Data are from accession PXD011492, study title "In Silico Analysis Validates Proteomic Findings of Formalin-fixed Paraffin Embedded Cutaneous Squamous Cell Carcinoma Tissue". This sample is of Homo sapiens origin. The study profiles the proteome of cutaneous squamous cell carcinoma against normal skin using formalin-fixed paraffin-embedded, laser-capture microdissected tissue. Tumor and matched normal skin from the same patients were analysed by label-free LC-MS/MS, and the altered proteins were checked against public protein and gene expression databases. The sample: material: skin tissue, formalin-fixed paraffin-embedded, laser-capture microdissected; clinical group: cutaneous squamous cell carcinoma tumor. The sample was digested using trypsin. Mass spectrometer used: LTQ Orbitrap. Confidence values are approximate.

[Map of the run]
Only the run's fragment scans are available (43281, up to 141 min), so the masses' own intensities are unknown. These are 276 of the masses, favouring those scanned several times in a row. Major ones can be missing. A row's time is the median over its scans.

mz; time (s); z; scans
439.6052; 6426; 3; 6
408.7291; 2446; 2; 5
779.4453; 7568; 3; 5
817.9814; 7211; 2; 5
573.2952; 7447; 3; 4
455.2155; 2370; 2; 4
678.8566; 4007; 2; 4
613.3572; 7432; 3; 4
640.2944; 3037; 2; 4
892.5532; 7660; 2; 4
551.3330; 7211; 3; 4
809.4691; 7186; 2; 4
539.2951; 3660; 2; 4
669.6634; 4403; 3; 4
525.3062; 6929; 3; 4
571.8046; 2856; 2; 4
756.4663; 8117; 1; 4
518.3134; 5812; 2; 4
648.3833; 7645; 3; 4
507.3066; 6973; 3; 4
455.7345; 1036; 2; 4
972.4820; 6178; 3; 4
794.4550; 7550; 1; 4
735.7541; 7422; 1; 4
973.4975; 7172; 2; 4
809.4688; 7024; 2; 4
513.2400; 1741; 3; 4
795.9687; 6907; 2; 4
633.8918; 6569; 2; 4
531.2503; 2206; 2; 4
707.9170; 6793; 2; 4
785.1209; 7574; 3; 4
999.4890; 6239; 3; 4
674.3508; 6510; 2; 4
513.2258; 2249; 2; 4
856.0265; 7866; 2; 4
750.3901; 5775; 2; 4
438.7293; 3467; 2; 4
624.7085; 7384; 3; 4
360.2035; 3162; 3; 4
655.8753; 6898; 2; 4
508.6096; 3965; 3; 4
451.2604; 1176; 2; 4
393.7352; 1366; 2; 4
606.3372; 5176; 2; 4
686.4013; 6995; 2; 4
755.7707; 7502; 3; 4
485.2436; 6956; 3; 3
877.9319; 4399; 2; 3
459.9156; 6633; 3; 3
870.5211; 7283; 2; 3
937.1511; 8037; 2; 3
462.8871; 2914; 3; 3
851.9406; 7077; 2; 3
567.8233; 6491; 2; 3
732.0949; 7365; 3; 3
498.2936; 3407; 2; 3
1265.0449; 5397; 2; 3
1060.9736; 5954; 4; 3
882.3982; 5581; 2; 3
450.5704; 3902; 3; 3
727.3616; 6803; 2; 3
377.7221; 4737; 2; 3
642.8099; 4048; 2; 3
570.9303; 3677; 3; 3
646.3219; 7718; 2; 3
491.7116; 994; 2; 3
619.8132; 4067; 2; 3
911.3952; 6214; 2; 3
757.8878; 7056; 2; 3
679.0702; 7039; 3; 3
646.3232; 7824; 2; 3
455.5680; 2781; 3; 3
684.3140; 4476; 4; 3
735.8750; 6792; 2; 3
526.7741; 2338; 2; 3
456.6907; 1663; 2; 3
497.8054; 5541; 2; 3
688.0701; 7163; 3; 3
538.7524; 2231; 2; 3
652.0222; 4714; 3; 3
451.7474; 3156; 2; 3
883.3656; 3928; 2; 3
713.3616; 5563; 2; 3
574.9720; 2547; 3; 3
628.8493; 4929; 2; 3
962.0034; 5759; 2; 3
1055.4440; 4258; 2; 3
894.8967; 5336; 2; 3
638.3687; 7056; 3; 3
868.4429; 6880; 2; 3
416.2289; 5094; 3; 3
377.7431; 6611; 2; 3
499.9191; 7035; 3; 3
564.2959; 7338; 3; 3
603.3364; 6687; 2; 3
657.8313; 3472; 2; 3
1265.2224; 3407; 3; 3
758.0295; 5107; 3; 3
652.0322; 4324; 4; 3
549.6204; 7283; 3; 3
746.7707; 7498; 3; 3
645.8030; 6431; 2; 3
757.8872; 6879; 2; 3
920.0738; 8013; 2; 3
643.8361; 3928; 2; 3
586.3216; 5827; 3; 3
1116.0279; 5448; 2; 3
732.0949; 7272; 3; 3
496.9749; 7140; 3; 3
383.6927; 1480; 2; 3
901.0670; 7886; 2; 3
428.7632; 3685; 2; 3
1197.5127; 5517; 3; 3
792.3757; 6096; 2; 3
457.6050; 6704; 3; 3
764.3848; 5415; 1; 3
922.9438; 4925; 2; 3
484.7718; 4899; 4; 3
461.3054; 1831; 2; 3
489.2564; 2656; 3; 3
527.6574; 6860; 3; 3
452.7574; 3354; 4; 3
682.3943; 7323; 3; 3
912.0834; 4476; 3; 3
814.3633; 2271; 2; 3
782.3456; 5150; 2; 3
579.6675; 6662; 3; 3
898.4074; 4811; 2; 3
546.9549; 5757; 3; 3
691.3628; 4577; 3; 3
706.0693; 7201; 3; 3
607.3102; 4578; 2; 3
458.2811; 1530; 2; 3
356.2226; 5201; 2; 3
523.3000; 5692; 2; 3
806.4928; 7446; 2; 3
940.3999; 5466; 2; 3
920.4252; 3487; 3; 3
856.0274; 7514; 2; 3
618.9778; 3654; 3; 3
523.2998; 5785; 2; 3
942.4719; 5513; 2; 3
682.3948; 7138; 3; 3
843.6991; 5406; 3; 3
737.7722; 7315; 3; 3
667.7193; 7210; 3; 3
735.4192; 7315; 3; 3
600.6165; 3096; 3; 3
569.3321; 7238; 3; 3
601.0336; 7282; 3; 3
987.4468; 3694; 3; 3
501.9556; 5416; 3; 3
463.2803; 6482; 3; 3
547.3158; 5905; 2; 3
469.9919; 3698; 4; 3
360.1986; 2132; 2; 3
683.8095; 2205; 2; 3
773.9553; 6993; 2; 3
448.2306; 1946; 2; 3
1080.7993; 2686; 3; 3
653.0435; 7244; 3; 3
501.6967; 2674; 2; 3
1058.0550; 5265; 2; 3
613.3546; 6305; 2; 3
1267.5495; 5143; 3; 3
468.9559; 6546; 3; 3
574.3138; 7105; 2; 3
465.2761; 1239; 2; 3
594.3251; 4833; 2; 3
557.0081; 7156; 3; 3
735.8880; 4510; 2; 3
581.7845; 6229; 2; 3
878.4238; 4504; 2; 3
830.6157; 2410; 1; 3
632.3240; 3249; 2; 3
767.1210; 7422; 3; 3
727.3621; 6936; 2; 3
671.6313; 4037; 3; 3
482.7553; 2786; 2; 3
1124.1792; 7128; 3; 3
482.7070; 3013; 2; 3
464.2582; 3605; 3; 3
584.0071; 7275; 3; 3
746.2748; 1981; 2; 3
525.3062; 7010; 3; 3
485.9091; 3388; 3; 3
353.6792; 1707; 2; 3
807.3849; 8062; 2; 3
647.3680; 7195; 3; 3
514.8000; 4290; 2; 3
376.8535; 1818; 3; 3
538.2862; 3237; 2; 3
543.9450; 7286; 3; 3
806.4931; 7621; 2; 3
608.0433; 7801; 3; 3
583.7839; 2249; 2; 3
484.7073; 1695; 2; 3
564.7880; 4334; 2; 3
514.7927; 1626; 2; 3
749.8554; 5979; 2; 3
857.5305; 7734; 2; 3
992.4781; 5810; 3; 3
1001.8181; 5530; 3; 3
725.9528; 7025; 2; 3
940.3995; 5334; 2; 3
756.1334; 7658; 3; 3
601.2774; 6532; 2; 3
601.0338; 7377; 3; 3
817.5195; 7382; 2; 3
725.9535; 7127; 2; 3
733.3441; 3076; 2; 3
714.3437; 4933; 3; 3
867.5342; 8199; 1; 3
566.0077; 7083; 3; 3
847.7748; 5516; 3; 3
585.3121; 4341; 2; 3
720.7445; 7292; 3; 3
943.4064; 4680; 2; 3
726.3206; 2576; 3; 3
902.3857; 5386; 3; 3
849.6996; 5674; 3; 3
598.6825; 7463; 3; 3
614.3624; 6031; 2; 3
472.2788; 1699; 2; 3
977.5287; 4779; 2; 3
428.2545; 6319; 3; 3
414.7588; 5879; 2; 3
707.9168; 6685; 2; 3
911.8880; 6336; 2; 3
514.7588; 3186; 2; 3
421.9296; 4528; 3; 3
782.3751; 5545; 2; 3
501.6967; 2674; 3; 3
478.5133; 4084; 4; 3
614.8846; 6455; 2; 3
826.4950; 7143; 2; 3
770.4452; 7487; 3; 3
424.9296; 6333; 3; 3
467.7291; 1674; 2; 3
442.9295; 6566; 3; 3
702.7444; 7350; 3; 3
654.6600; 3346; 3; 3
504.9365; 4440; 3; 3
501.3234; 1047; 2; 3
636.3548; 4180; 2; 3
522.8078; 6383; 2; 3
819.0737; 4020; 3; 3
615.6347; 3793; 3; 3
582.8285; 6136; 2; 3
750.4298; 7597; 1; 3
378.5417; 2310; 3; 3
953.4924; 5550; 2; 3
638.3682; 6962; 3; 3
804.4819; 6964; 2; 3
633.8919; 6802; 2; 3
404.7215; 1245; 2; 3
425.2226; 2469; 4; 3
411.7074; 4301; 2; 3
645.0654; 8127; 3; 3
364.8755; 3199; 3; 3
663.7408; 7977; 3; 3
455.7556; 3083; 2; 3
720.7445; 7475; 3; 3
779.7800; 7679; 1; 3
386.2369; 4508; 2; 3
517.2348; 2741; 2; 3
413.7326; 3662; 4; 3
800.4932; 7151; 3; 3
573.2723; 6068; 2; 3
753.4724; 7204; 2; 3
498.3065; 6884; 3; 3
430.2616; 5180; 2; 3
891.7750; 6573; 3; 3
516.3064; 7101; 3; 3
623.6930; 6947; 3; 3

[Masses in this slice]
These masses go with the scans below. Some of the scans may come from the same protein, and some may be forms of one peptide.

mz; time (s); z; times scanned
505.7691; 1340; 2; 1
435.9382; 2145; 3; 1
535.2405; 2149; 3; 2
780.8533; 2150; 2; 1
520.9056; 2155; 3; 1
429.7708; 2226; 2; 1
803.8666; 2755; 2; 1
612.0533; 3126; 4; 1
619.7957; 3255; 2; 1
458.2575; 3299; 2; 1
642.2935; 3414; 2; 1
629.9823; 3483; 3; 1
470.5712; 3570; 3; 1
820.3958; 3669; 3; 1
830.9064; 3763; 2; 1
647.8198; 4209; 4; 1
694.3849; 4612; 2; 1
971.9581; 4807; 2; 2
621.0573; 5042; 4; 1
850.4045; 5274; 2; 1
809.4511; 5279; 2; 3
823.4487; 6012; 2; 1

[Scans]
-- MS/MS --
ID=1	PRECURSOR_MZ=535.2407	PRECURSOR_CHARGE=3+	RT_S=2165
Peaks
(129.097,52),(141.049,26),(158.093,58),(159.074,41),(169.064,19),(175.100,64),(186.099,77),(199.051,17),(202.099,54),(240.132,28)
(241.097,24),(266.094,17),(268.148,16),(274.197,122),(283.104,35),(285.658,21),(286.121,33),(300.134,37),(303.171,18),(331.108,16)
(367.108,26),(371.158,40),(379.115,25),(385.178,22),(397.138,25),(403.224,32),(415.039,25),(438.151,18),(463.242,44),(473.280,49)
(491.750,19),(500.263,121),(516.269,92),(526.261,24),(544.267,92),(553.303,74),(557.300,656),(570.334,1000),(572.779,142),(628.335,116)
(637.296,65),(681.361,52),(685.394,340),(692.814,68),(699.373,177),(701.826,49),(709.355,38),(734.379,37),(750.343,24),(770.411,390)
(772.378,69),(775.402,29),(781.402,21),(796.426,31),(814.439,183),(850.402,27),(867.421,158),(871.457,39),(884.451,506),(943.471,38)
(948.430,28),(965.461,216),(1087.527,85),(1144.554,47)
Ranked matches:
- SNEEGSE[+57.0215]EKGPEVR, 0.60
From: 14-3-3 protein sigma (SFN, P31947), if the peptide is right
Peaks accounted for: y1-17 = 158.093; y3 = 403.224; y8-18(2+) = 491.750; y9(2+) = 544.267; y5 = 557.300; y10(2+) = 572.779; y11(2+) = 637.296; y6 = 685.394; y12-18(2+) = 692.814; y12(2+) = 701.826; y13-17(2+) = 750.343; y7-18 = 796.426; y7 = 814.439; y9 = 1087.527; y10 = 1144.554

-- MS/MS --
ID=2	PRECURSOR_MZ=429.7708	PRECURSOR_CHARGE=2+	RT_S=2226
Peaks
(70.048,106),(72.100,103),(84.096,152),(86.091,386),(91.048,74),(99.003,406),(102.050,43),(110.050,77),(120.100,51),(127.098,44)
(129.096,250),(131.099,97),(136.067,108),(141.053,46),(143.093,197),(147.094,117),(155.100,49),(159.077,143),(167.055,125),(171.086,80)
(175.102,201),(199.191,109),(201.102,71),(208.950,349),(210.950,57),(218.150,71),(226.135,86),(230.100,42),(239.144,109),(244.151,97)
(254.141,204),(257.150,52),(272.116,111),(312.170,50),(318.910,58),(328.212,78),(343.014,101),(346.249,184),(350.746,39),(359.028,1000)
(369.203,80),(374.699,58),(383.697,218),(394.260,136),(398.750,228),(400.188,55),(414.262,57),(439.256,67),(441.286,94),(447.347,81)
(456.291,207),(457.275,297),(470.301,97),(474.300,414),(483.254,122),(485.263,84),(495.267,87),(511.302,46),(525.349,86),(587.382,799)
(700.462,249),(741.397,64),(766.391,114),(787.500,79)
Ranked matches:
- ASLIQKAK, 0.99
From: 14-3-3 protein sigma (SFN, P31947)
Peaks accounted for: b2 = 159.077; y2 = 218.150; y3 = 346.249; y6(2+) = 350.746; y7(2+) = 394.260; y4-18 = 456.291; y4-17 = 457.275; y4 = 474.300; y5 = 587.382; y6 = 700.462; y7 = 787.500

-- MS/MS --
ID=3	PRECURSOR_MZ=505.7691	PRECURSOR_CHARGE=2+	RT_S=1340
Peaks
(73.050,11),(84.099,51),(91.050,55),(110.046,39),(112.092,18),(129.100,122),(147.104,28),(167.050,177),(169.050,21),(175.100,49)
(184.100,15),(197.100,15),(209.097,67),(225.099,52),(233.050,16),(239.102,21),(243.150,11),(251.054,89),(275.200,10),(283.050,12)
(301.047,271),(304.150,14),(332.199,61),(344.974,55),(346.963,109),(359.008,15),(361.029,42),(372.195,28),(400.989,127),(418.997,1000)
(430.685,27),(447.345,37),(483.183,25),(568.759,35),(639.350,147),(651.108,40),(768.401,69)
Ranked matches:
- NKEGLHNAK, 0.90
From: Hexokinase-1 (HK1, P19367)
Peaks accounted for: b2 = 243.150; y3 = 332.199; b3 = 372.195; y7 = 768.401

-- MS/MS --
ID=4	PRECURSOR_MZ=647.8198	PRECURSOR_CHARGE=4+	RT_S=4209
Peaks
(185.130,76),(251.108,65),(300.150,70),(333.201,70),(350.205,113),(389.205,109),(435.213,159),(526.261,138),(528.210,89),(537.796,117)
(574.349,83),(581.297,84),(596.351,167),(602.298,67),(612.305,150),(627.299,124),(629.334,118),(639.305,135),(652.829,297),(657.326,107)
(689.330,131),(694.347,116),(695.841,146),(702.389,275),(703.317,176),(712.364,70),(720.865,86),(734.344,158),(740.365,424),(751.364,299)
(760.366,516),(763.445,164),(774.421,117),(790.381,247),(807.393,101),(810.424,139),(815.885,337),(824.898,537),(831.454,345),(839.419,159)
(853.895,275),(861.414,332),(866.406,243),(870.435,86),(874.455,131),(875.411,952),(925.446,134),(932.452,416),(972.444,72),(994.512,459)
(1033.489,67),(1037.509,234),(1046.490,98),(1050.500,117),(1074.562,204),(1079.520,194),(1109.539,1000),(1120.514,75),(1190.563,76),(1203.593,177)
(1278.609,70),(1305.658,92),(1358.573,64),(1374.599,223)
Ranked matches:
- VLHFDQVTENTTEK[+14.0157]AATYHVDR, 0.90
From: Serpin B4 (SERPINB4, P48594)
Peaks accounted for: y3 = 389.205; b9-18(2+) = 526.261; y9(2+) = 537.796; y10(2+) = 602.298; b5 = 612.305; y11(2+) = 652.829; y5 = 689.330; y12-18(2+) = 694.347; b6 = 740.365; y13-18(2+) = 751.364; y13(2+) = 760.366; y6 = 790.381; y14-18(2+) = 815.885; y14(2+) = 824.898; b7 = 839.419; y7 = 861.414; y15-18(2+) = 866.406; y15(2+) = 875.411; y8 = 932.452; y18-18(2+) = 1037.509; y18(2+) = 1046.490; y9 = 1074.562; y10 = 1203.593

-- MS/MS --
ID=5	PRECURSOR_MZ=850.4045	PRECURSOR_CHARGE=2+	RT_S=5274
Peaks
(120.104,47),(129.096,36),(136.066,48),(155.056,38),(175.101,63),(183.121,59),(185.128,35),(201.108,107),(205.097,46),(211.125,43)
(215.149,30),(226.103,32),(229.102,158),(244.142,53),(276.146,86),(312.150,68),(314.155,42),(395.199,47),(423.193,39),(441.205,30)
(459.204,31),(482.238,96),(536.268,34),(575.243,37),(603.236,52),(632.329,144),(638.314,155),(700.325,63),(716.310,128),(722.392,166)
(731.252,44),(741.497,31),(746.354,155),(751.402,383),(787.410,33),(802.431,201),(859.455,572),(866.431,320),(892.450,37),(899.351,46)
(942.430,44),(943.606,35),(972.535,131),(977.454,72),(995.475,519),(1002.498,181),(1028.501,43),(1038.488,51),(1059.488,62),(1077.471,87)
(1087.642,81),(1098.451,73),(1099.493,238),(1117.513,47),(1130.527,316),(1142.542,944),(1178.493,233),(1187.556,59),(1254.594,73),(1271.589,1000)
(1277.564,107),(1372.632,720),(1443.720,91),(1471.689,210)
Ranked matches:
- VEVTEFEDIK[+27.9949]SGYR, 0.90
From: Protein SET (SET, Q01105) (or a close relative)
Peaks accounted for: y3 = 395.199; int EVTE = 459.204; y4 = 482.238; y5 = 638.314; y6 = 751.402; y7 = 866.431; y8-18 = 977.454; y8 = 995.475; y9 = 1142.542; y10 = 1271.589; y11 = 1372.632; y12 = 1471.689

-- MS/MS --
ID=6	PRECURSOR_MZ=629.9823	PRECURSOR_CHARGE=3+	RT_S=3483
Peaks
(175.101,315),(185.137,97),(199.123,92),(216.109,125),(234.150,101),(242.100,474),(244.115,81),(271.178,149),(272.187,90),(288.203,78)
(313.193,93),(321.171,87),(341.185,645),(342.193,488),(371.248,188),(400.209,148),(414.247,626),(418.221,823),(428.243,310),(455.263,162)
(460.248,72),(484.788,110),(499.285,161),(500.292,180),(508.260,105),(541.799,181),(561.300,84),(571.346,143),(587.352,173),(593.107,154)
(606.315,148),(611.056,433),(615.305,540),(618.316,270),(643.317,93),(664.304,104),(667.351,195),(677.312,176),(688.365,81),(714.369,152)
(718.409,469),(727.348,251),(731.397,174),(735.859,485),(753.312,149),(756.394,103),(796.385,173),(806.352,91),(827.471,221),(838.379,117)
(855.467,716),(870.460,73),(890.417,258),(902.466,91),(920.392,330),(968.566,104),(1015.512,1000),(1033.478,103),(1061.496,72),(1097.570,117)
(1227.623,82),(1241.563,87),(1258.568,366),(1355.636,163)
Ranked matches:
- VLSK[+14.0157]EFHLNESGDPSSK, 0.75
- VLSKE[+14.0157]FHLNESGDPSSK, 0.10
From: Protein SET (SET, Q01105)
Peaks accounted for (first sequence): y3 = 321.171; b7(2+) = 428.243; b8(2+) = 484.788; b9(2+) = 541.799; b5 = 571.346; b10(2+) = 606.315; y7 = 677.312; b6 = 718.409; b13-17(2+) = 727.348; b13(2+) = 735.859; y8 = 806.352; a7 = 827.471; b7 = 855.467; y9 = 920.392; b8 = 968.566; y10 = 1033.478

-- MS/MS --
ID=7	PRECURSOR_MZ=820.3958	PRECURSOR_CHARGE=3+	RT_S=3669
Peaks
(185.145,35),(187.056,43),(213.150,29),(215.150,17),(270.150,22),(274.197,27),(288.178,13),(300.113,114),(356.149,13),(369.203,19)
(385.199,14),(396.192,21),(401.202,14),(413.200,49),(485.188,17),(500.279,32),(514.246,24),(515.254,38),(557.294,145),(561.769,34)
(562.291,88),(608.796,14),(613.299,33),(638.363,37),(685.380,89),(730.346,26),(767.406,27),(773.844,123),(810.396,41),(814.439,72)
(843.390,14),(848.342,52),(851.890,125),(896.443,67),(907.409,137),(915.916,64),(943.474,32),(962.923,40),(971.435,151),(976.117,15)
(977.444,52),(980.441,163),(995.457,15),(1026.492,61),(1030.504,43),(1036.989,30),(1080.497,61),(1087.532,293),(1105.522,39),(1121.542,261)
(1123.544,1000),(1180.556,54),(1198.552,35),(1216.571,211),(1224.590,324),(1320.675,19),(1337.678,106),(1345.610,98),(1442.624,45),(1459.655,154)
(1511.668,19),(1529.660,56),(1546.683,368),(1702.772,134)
Ranked matches:
- VLSSIEQK[+27.9949]SNEEGSEEKGPEVR, 0.90
From: 14-3-3 protein sigma (SFN, P31947)
Peaks accounted for: y5-18(2+) = 270.150; b4-18 = 369.203; y4 = 500.279; y5 = 557.294; y11(2+) = 608.796; b11-18(2+) = 613.299; y14(2+) = 773.844; y7 = 814.439; y15-17(2+) = 843.390; y15(2+) = 851.890; y16-17(2+) = 907.409; y16(2+) = 915.916; y8 = 943.474; y17-18(2+) = 971.435; b18(2+) = 980.441; y9 = 1030.504; y18(2+) = 1036.989; y19(2+) = 1080.497; y10 = 1087.532; y21(2+) = 1180.556; y11-18 = 1198.552; y11 = 1216.571; y12 = 1345.610; y13-17 = 1442.624; y13 = 1459.655; y14-17 = 1529.660; y14 = 1546.683; y15 = 1702.772

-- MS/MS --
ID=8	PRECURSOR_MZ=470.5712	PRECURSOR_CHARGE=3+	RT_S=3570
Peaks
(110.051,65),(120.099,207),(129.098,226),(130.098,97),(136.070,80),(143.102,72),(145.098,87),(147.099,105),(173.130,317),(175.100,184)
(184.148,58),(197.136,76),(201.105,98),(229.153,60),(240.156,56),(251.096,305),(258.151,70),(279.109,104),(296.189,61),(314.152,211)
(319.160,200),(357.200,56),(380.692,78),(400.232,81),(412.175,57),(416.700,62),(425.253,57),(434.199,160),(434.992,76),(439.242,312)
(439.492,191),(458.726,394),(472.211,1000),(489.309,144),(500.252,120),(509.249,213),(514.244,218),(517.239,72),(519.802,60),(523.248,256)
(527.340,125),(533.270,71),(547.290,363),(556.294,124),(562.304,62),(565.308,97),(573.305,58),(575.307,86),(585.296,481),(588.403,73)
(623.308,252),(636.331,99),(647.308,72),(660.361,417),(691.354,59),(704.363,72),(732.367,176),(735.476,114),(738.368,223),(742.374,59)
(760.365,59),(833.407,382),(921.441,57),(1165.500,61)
Ranked matches: no confident match

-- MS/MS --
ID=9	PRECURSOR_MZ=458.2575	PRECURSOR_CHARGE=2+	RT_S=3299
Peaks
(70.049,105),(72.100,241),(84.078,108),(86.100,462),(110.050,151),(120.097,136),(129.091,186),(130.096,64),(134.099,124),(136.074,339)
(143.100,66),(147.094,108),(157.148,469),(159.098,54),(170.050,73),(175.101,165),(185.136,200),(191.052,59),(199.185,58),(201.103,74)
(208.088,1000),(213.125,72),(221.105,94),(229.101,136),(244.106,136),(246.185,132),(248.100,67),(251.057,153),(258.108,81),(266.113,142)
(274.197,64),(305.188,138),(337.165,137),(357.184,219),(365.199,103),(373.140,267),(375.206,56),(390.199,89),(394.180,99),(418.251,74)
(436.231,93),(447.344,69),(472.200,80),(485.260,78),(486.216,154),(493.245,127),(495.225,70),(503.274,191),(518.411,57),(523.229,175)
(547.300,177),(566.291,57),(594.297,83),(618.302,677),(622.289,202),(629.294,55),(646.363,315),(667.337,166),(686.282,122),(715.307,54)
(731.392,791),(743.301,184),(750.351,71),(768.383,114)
Ranked matches:
- ALIDQEVK, 0.55
From: Acyl-protein thioesterase 1 (LYPLA1, O75608), if the peptide is right
Peaks accounted for: y2 = 246.185; y4 = 503.274; y5 = 618.302; y6 = 731.392

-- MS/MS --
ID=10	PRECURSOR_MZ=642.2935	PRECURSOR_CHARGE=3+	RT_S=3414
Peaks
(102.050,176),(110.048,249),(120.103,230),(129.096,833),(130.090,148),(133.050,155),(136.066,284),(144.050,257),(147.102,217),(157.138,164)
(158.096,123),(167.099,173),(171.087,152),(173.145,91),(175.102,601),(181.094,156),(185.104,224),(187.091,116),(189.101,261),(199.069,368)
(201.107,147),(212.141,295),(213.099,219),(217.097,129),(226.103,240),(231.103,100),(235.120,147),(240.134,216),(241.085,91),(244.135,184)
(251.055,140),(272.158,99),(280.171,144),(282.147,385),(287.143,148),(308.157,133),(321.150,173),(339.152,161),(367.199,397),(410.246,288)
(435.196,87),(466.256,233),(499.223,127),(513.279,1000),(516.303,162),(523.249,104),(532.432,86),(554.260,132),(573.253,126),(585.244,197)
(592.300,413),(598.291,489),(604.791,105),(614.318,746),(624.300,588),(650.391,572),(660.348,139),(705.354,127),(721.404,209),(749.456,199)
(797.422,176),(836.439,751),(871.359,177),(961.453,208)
Ranked matches: unassigned

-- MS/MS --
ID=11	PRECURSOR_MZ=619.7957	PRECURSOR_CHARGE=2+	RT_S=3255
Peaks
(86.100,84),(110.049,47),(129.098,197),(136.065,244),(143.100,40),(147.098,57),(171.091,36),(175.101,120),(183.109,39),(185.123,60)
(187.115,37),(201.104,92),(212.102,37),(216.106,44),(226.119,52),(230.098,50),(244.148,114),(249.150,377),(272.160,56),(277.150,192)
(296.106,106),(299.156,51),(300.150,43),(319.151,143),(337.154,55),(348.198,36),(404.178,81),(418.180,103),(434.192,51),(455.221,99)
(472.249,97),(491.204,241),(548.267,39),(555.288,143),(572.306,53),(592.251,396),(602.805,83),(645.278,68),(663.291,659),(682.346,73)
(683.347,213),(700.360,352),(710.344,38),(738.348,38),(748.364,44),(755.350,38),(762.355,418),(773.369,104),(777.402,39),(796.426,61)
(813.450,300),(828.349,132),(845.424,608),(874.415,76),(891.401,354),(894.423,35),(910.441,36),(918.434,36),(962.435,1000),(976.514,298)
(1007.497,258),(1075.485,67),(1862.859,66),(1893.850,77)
Ranked matches:
- YLAEVATGDD[+57.0215]K, 0.35
- YLAEVATGD[+57.0215]DK, 0.35
From: 14-3-3 protein sigma (SFN, P31947), if the peptide is right
Peaks accounted for (first sequence): int VAT = 272.160; b2 = 277.150; y3 = 434.192; y4 = 491.204; y5 = 592.251; y6-18 = 645.278; y6 = 663.291; y7 = 762.355; y8 = 891.401; y9 = 962.435

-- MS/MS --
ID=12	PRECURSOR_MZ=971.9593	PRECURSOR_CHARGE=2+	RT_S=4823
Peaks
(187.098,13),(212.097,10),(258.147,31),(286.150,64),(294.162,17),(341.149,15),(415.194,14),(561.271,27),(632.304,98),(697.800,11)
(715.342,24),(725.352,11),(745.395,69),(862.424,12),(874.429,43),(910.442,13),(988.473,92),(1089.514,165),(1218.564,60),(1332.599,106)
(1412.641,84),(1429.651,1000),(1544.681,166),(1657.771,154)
Ranked matches:
- VWLDPNETNEIANANSR, 0.99
From: Large ribosomal subunit protein eL19 (RPL19, P84098)
Peaks accounted for: b2 = 286.150; int WLD = 415.194; y5 = 561.271; y6 = 632.304; y13(2+) = 715.342; b6 = 725.352; y7 = 745.395; y8 = 874.429; y9 = 988.473; y10 = 1089.514; y11 = 1218.564; y12 = 1332.599; y13-17 = 1412.641; y13 = 1429.651; y14 = 1544.681; y15 = 1657.771

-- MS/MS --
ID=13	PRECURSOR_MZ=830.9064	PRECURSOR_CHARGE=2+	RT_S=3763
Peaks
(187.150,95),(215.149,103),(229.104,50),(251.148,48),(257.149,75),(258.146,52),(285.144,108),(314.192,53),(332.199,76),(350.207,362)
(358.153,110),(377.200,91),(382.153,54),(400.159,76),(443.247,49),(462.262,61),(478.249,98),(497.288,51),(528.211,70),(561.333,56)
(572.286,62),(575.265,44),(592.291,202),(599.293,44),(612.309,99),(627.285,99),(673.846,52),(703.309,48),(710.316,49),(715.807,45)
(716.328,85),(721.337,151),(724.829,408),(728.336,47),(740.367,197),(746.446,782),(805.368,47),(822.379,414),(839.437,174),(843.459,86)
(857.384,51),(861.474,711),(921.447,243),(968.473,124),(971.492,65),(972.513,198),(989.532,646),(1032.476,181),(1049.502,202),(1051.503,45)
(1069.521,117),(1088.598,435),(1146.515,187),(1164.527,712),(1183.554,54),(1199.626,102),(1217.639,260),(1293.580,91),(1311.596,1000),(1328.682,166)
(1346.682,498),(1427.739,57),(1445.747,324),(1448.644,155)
Relative to scan 4, the neutral mass is about 927.45 Da lighter. Recurring here: scan 4's b5, b6 and b7.
Ranked matches:
- VLHFDQVTENTTEK, 0.99
From: Serpin B4 (SERPINB4, P48594)
Peaks accounted for: int LH = 251.148; y2-18 = 258.146; y3 = 377.200; int HFD = 400.159; y4 = 478.249; b4 = 497.288; y5-17 = 575.265; y5 = 592.291; b5 = 612.309; y6 = 721.337; y12(2+) = 724.829; b6 = 740.367; y7 = 822.379; b7 = 839.437; y8 = 921.447; y9-17 = 1032.476; y9 = 1049.502; b9-18 = 1051.503; b9 = 1069.521; y10-18 = 1146.515; y10 = 1164.527; b10 = 1183.554; y11-18 = 1293.580; y11 = 1311.596; y12 = 1448.644

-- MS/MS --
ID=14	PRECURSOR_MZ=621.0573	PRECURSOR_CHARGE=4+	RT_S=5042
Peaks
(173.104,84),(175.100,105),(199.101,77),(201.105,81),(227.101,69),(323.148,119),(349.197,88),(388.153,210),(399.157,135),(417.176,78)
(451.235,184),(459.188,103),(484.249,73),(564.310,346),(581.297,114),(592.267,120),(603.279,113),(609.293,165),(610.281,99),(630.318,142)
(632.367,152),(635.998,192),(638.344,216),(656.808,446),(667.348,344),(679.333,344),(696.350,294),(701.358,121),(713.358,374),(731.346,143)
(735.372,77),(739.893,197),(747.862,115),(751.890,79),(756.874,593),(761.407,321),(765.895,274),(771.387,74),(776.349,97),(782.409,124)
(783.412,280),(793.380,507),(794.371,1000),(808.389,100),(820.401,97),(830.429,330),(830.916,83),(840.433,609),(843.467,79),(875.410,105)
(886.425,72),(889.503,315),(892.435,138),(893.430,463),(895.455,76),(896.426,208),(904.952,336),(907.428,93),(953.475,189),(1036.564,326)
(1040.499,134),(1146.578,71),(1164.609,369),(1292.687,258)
Ranked matches:
- EEFAVPENSSVQQFKEEISKR, 0.99
From: Ubiquilin-1 (UBQLN1, Q9UMX0)
Peaks accounted for: b4-18 = 459.188; y5 = 632.367; y12(2+) = 739.893; y6 = 761.407; y13(2+) = 783.412; y14(2+) = 840.433; y7 = 889.503; y15(2+) = 904.952; y16(2+) = 953.475; y8 = 1036.564; y10 = 1292.687

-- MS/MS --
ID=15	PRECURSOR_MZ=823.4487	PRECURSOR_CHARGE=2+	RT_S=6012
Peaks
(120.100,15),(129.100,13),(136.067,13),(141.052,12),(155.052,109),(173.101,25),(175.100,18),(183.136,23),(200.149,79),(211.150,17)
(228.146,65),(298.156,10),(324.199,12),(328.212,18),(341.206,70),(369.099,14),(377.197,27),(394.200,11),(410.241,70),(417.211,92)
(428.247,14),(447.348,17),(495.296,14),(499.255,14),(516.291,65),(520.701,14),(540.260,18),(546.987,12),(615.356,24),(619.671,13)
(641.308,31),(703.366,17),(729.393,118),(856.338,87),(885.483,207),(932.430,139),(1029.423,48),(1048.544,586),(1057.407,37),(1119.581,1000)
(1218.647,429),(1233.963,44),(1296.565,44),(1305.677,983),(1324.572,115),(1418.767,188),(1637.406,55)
Ranked matches:
- NLLSVAYK[+27.9949]NVVGGQR, 0.90
From: 14-3-3 protein sigma (SFN, P31947)
Peaks accounted for: b4-18 = 410.241; b4 = 428.247; y5-17 = 499.255; y6 = 615.356; y7 = 729.393; y8 = 885.483; y9 = 1048.544; y10 = 1119.581; y11 = 1218.647; y12 = 1305.677; y13 = 1418.767

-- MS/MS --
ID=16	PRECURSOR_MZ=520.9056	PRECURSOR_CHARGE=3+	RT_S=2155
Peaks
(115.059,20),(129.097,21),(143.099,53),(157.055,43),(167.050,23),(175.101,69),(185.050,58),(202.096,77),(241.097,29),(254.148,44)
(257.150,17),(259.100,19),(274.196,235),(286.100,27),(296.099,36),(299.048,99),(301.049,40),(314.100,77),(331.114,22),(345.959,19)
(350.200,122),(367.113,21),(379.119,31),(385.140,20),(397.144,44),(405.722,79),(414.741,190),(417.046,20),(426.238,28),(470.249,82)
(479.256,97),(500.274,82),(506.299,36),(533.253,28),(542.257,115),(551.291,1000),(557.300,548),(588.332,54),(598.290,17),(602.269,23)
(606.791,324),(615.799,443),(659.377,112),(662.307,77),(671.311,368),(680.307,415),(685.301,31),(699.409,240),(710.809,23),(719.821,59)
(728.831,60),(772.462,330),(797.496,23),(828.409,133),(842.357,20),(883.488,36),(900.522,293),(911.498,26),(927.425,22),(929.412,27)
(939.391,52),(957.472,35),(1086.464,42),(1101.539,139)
Ranked matches:
- SNEEGSEEK[+14.0157]GPEVR, 0.40
From: 14-3-3 protein sigma (SFN, P31947), if the peptide is right
Peaks accounted for: b3-17 = 314.100; y7-18(2+) = 405.722; y8-18(2+) = 470.249; y8(2+) = 479.256; y4 = 500.274; y10(2+) = 551.291; y5 = 557.300; y11-18(2+) = 606.791; y11(2+) = 615.799; y12-18(2+) = 671.311; y12(2+) = 680.307; b13-17(2+) = 685.301; y6 = 699.409; y13-17(2+) = 728.831; y10 = 1101.539

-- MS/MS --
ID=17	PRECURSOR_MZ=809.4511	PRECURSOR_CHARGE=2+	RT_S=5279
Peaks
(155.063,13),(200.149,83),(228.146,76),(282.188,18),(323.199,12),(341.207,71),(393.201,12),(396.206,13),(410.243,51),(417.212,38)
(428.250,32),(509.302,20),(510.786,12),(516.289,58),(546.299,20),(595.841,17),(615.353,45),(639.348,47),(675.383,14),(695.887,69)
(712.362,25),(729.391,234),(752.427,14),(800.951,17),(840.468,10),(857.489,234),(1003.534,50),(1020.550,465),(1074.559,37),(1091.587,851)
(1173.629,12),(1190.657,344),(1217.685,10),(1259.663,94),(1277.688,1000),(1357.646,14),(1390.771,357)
Against scan 15, this peptide measures about 28.00 Da lighter. The peaks in common include that scan's b4, y6 and y7. Moved by the same mass: scan 15's y8 to 857.489, y9 to 1020.550, y10 to 1091.587, y11 to 1190.657, y12 to 1277.688.
Ranked matches:
- NLLSVAYKNVVGGQR, 0.99
From: 14-3-3 protein sigma (SFN, P31947)
Peaks accounted for: b4-18 = 410.243; y4 = 417.212; b4 = 428.250; b5-18 = 509.302; y9(2+) = 510.786; y5 = 516.289; y10(2+) = 546.299; y11(2+) = 595.841; y6 = 615.353; y12(2+) = 639.348; y13(2+) = 695.887; y7-17 = 712.362; y7 = 729.391; y14(2+) = 752.427; precursor-17(2+) = 800.951; y8-17 = 840.468; y8 = 857.489; y9-17 = 1003.534; y9 = 1020.550; y10-17 = 1074.559; y10 = 1091.587; y11-17 = 1173.629; y11 = 1190.657; y12-18 = 1259.663; y12 = 1277.688; y13 = 1390.771

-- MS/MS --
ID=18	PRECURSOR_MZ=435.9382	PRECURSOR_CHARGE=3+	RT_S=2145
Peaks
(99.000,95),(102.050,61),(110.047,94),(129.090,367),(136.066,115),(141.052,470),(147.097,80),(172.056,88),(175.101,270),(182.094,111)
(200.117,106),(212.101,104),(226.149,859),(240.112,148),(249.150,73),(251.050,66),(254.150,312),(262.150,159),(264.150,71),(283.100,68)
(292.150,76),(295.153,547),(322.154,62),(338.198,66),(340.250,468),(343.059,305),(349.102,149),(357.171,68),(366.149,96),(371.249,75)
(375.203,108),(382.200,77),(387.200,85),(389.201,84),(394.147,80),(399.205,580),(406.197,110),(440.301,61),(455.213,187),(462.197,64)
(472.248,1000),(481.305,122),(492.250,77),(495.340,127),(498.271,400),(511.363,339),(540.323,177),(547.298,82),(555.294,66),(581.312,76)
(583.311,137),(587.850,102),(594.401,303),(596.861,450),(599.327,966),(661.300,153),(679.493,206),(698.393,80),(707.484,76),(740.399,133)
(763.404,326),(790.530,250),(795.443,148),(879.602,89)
Ranked matches:
- IIRKPVTVHSR, 0.99
From: Large ribosomal subunit protein eL19 (RPL19, P84098)
Peaks accounted for: y2 = 262.150; y3 = 399.205; y4 = 498.271; b4 = 511.363; y9(2+) = 540.323; y5-18 = 581.312; y10-18(2+) = 587.850; y10(2+) = 596.861; y5 = 599.327; a6 = 679.493; y6 = 698.393; b6 = 707.484; b7-18 = 790.530; y7 = 795.443

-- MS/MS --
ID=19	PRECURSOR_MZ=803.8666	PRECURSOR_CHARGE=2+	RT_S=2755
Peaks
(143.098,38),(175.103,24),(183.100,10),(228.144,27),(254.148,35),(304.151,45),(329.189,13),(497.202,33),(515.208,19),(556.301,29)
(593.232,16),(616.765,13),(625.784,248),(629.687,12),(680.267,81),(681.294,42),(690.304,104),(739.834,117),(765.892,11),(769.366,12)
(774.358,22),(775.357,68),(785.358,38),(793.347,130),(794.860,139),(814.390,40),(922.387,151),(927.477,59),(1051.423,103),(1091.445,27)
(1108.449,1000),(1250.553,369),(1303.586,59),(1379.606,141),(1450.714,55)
Ranked matches:
- GAVEK[+14.0157]GEELSC[+57.0215]EER, 0.90
From: 14-3-3 protein sigma (SFN, P31947)
Peaks accounted for: b6 = 556.301; y4 = 593.232; y10(2+) = 625.784; y5 = 680.267; y11-18(2+) = 681.294; y11(2+) = 690.304; y12(2+) = 739.834; y13(2+) = 775.357; y6 = 793.347; precursor-18(2+) = 794.860; b8 = 814.390; y7 = 922.387; b9 = 927.477; y8 = 1051.423; y9 = 1108.449; y10 = 1250.553; b12 = 1303.586; y11 = 1379.606

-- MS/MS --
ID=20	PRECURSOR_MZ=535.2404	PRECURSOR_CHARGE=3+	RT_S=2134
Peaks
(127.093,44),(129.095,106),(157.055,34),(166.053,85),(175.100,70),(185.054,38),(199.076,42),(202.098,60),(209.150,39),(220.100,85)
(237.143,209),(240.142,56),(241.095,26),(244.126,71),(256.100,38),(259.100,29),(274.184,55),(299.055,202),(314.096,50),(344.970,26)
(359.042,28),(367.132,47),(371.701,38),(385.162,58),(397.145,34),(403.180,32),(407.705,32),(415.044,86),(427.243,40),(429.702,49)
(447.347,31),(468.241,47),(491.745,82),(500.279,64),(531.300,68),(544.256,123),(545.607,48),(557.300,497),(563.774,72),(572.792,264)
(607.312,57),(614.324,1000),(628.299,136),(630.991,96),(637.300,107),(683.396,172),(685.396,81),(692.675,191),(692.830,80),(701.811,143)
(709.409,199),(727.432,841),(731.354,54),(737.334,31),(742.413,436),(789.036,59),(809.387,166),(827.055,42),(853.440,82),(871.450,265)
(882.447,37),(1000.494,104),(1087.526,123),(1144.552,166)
Ranked matches:
- SNEEGSEEKGPE[+57.0215]VR, 0.30
- SNEEGSEEK[+57.0215]GPEVR, 0.25
- SNEEGSEE[+57.0215]KGPEVR, 0.15
From: 14-3-3 protein sigma (SFN, P31947), if the peptide is right
Peaks accounted for (first sequence): b2-17 = 185.054; y2 = 274.184; b3-17 = 314.096; y8-18(2+) = 491.745; y4 = 557.300; y10-18(2+) = 563.774; y5 = 614.324; y11-18(2+) = 628.299; y11(2+) = 637.300; y12(2+) = 701.811; y6 = 742.413; y7-18 = 853.440; y7 = 871.450; y8 = 1000.494; y9 = 1087.526; y10 = 1144.552

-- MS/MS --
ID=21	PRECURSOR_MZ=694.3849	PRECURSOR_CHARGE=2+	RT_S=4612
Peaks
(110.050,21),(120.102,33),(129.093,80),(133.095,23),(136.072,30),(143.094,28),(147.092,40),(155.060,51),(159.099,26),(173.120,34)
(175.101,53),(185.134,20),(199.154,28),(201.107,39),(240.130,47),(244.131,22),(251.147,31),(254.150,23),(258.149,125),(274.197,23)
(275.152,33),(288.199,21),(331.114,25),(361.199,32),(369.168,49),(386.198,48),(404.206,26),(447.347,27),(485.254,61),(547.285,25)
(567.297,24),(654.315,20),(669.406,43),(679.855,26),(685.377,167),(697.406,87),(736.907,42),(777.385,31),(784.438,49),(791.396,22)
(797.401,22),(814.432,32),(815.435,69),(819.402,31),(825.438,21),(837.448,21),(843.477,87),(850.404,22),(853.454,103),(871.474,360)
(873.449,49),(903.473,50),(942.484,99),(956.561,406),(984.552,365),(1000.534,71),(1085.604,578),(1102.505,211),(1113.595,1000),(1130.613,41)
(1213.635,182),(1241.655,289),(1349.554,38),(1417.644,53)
Ranked matches:
- AAWRVLSSIEQK, 0.98
From: 14-3-3 protein sigma (SFN, P31947)
Peaks accounted for: y3-18 = 386.198; y3 = 404.206; b4 = 485.254; b5-17 = 567.297; precursor-18(2+) = 685.377; b6 = 697.406; b7 = 784.438; a8 = 843.477; b8-18 = 853.454; b8 = 871.474; a9 = 956.561; b9 = 984.552; a10 = 1085.604; b10 = 1113.595; b11 = 1241.655

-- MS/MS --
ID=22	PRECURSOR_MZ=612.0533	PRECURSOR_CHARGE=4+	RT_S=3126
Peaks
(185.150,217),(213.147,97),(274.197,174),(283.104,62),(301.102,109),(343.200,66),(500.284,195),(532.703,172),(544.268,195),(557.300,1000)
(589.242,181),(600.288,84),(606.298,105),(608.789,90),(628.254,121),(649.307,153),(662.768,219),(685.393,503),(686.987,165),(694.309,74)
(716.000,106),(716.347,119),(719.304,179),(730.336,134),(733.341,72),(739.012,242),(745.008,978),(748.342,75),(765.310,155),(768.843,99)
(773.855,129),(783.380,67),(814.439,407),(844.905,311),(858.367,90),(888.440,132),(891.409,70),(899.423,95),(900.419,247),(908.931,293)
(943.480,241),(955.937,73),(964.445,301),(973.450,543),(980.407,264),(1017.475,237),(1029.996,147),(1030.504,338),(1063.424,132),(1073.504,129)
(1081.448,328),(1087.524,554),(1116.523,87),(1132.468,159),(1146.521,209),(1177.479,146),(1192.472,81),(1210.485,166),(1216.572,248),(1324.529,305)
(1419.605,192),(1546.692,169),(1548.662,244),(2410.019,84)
Relative to scan 7, this peptide measures about 13.98 Da lighter. The peaks in common include scan 7's y7, y8, y9, y10, y11, y11(2+), y14 and y14(2+). Shifted by that mass, divided by the ion's charge: that scan's y15(2+) to 844.905, y16(2+) to 908.931, y18(2+) to 1029.996, y19(2+) to 1073.504.
Ranked matches:
- VLSSIEQK[+14.0157]SNEEGSEEKGPEVR, 0.90
From: 14-3-3 protein sigma (SFN, P31947)
Peaks accounted for: y6(2+) = 343.200; y4 = 500.284; y10(2+) = 544.268; y5 = 557.300; y11-17(2+) = 600.288; y16(3+) = 606.298; y11(2+) = 608.789; b18(3+) = 649.307; y6 = 685.393; y18(3+) = 686.987; y19(3+) = 716.000; y13(2+) = 730.336; y20(3+) = 745.008; y14(2+) = 773.855; y7 = 814.439; y15(2+) = 844.905; y16-17(2+) = 900.419; y16(2+) = 908.931; y8 = 943.480; y17-18(2+) = 964.445; y17(2+) = 973.450; y18(2+) = 1029.996; y9 = 1030.504; y19(2+) = 1073.504; y10 = 1087.524; y11 = 1216.572; y14 = 1546.692

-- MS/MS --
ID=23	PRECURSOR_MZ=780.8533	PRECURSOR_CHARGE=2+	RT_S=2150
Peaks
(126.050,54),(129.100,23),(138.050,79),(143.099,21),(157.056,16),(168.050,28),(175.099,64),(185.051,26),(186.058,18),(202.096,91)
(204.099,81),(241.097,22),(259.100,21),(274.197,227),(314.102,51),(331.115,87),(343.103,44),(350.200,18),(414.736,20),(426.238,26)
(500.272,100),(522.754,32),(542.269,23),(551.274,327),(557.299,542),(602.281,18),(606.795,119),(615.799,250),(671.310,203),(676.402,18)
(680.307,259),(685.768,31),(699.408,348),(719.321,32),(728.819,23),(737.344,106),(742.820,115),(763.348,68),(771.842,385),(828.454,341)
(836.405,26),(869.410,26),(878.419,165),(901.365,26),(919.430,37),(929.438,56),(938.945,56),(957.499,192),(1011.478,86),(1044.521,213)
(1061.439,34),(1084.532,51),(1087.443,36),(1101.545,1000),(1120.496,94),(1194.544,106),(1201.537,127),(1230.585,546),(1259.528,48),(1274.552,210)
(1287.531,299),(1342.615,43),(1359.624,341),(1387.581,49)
Ranked matches:
- SNEEGSEEK[+14.0157]GPEVR, 0.90
From: 14-3-3 protein sigma (SFN, P31947)
Peaks accounted for: b2-17 = 185.051; b3-17 = 314.102; y7(2+) = 414.736; y4 = 500.272; y10-18(2+) = 542.269; y10(2+) = 551.274; y5 = 557.299; y11-18(2+) = 606.795; y11(2+) = 615.799; y12-18(2+) = 671.310; y12(2+) = 680.307; y6 = 699.408; y13-17(2+) = 728.819; y13(2+) = 737.344; precursor-18(2+) = 771.842; y7 = 828.454; y8 = 957.499; y9 = 1044.521; b10 = 1061.439; y10-17 = 1084.532; y10 = 1101.545; y11 = 1230.585; a12 = 1259.528; b12 = 1287.531; y12-17 = 1342.615; y12 = 1359.624

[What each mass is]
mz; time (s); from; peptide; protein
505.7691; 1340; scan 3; NKEGLHNAK; HK1
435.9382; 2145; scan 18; IIRKPVTVHSR; RPL19
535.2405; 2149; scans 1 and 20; SNEEGSE[+57.0215]EKGPEVR (uncertain); SFN, if the peptide is right
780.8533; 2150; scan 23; SNEEGSEEK[+14.0157]GPEVR; SFN
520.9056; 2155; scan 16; SNEEGSEEK[+14.0157]GPEVR (only a guess); SFN, if the peptide is right
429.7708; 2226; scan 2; ASLIQKAK; SFN
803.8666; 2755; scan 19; GAVEK[+14.0157]GEELSC[+57.0215]EER; SFN
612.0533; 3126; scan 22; VLSSIEQK[+14.0157]SNEEGSEEKGPEVR; SFN
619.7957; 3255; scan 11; YLAEVATGDD[+57.0215]K (only a guess); SFN, if the peptide is right
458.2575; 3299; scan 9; ALIDQEVK (uncertain); LYPLA1, if the peptide is right
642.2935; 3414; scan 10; no label; -
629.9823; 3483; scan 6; VLSK[+14.0157]EFHLNESGDPSSK (site uncertain); SET
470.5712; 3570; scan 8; no label; -
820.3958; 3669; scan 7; VLSSIEQK[+27.9949]SNEEGSEEKGPEVR; SFN
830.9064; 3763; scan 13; VLHFDQVTENTTEK; SERPINB4
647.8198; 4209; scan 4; VLHFDQVTENTTEK[+14.0157]AATYHVDR; SERPINB4
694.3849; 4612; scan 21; AAWRVLSSIEQK; SFN
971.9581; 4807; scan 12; VWLDPNETNEIANANSR; RPL19
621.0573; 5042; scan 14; EEFAVPENSSVQQFKEEISKR; UBQLN1
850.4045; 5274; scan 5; VEVTEFEDIK[+27.9949]SGYR; SET (or a close relative)
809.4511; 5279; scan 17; NLLSVAYKNVVGGQR; SFN
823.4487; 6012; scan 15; NLLSVAYK[+27.9949]NVVGGQR; SFN

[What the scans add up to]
- Scans 2, 7, 15, 17, 19, 21, 22 and 23: 6 peptides of 14-3-3 protein sigma (SFN, P31947). These scans cover residues 4-11 and 28-82 of its 248 residues. Scans 1, 11, 16 and 20 may belong here too.
- Scans 4 and 13: 2 peptides of Serpin B4 (SERPINB4, P48594). These scans cover residues 56-77 of its 390 residues.
- Scans 5 and 6: 2 peptides of Protein SET (SET, Q01105). These scans cover residues 123-136 and 151-167 of its 290 residues. 1 of the peptides could also come from a close relative.
- Scans 12 and 18: 2 peptides of Large ribosomal subunit protein eL19 (RPL19, P84098). These scans cover residues 22-38 and 50-60 of its 196 residues.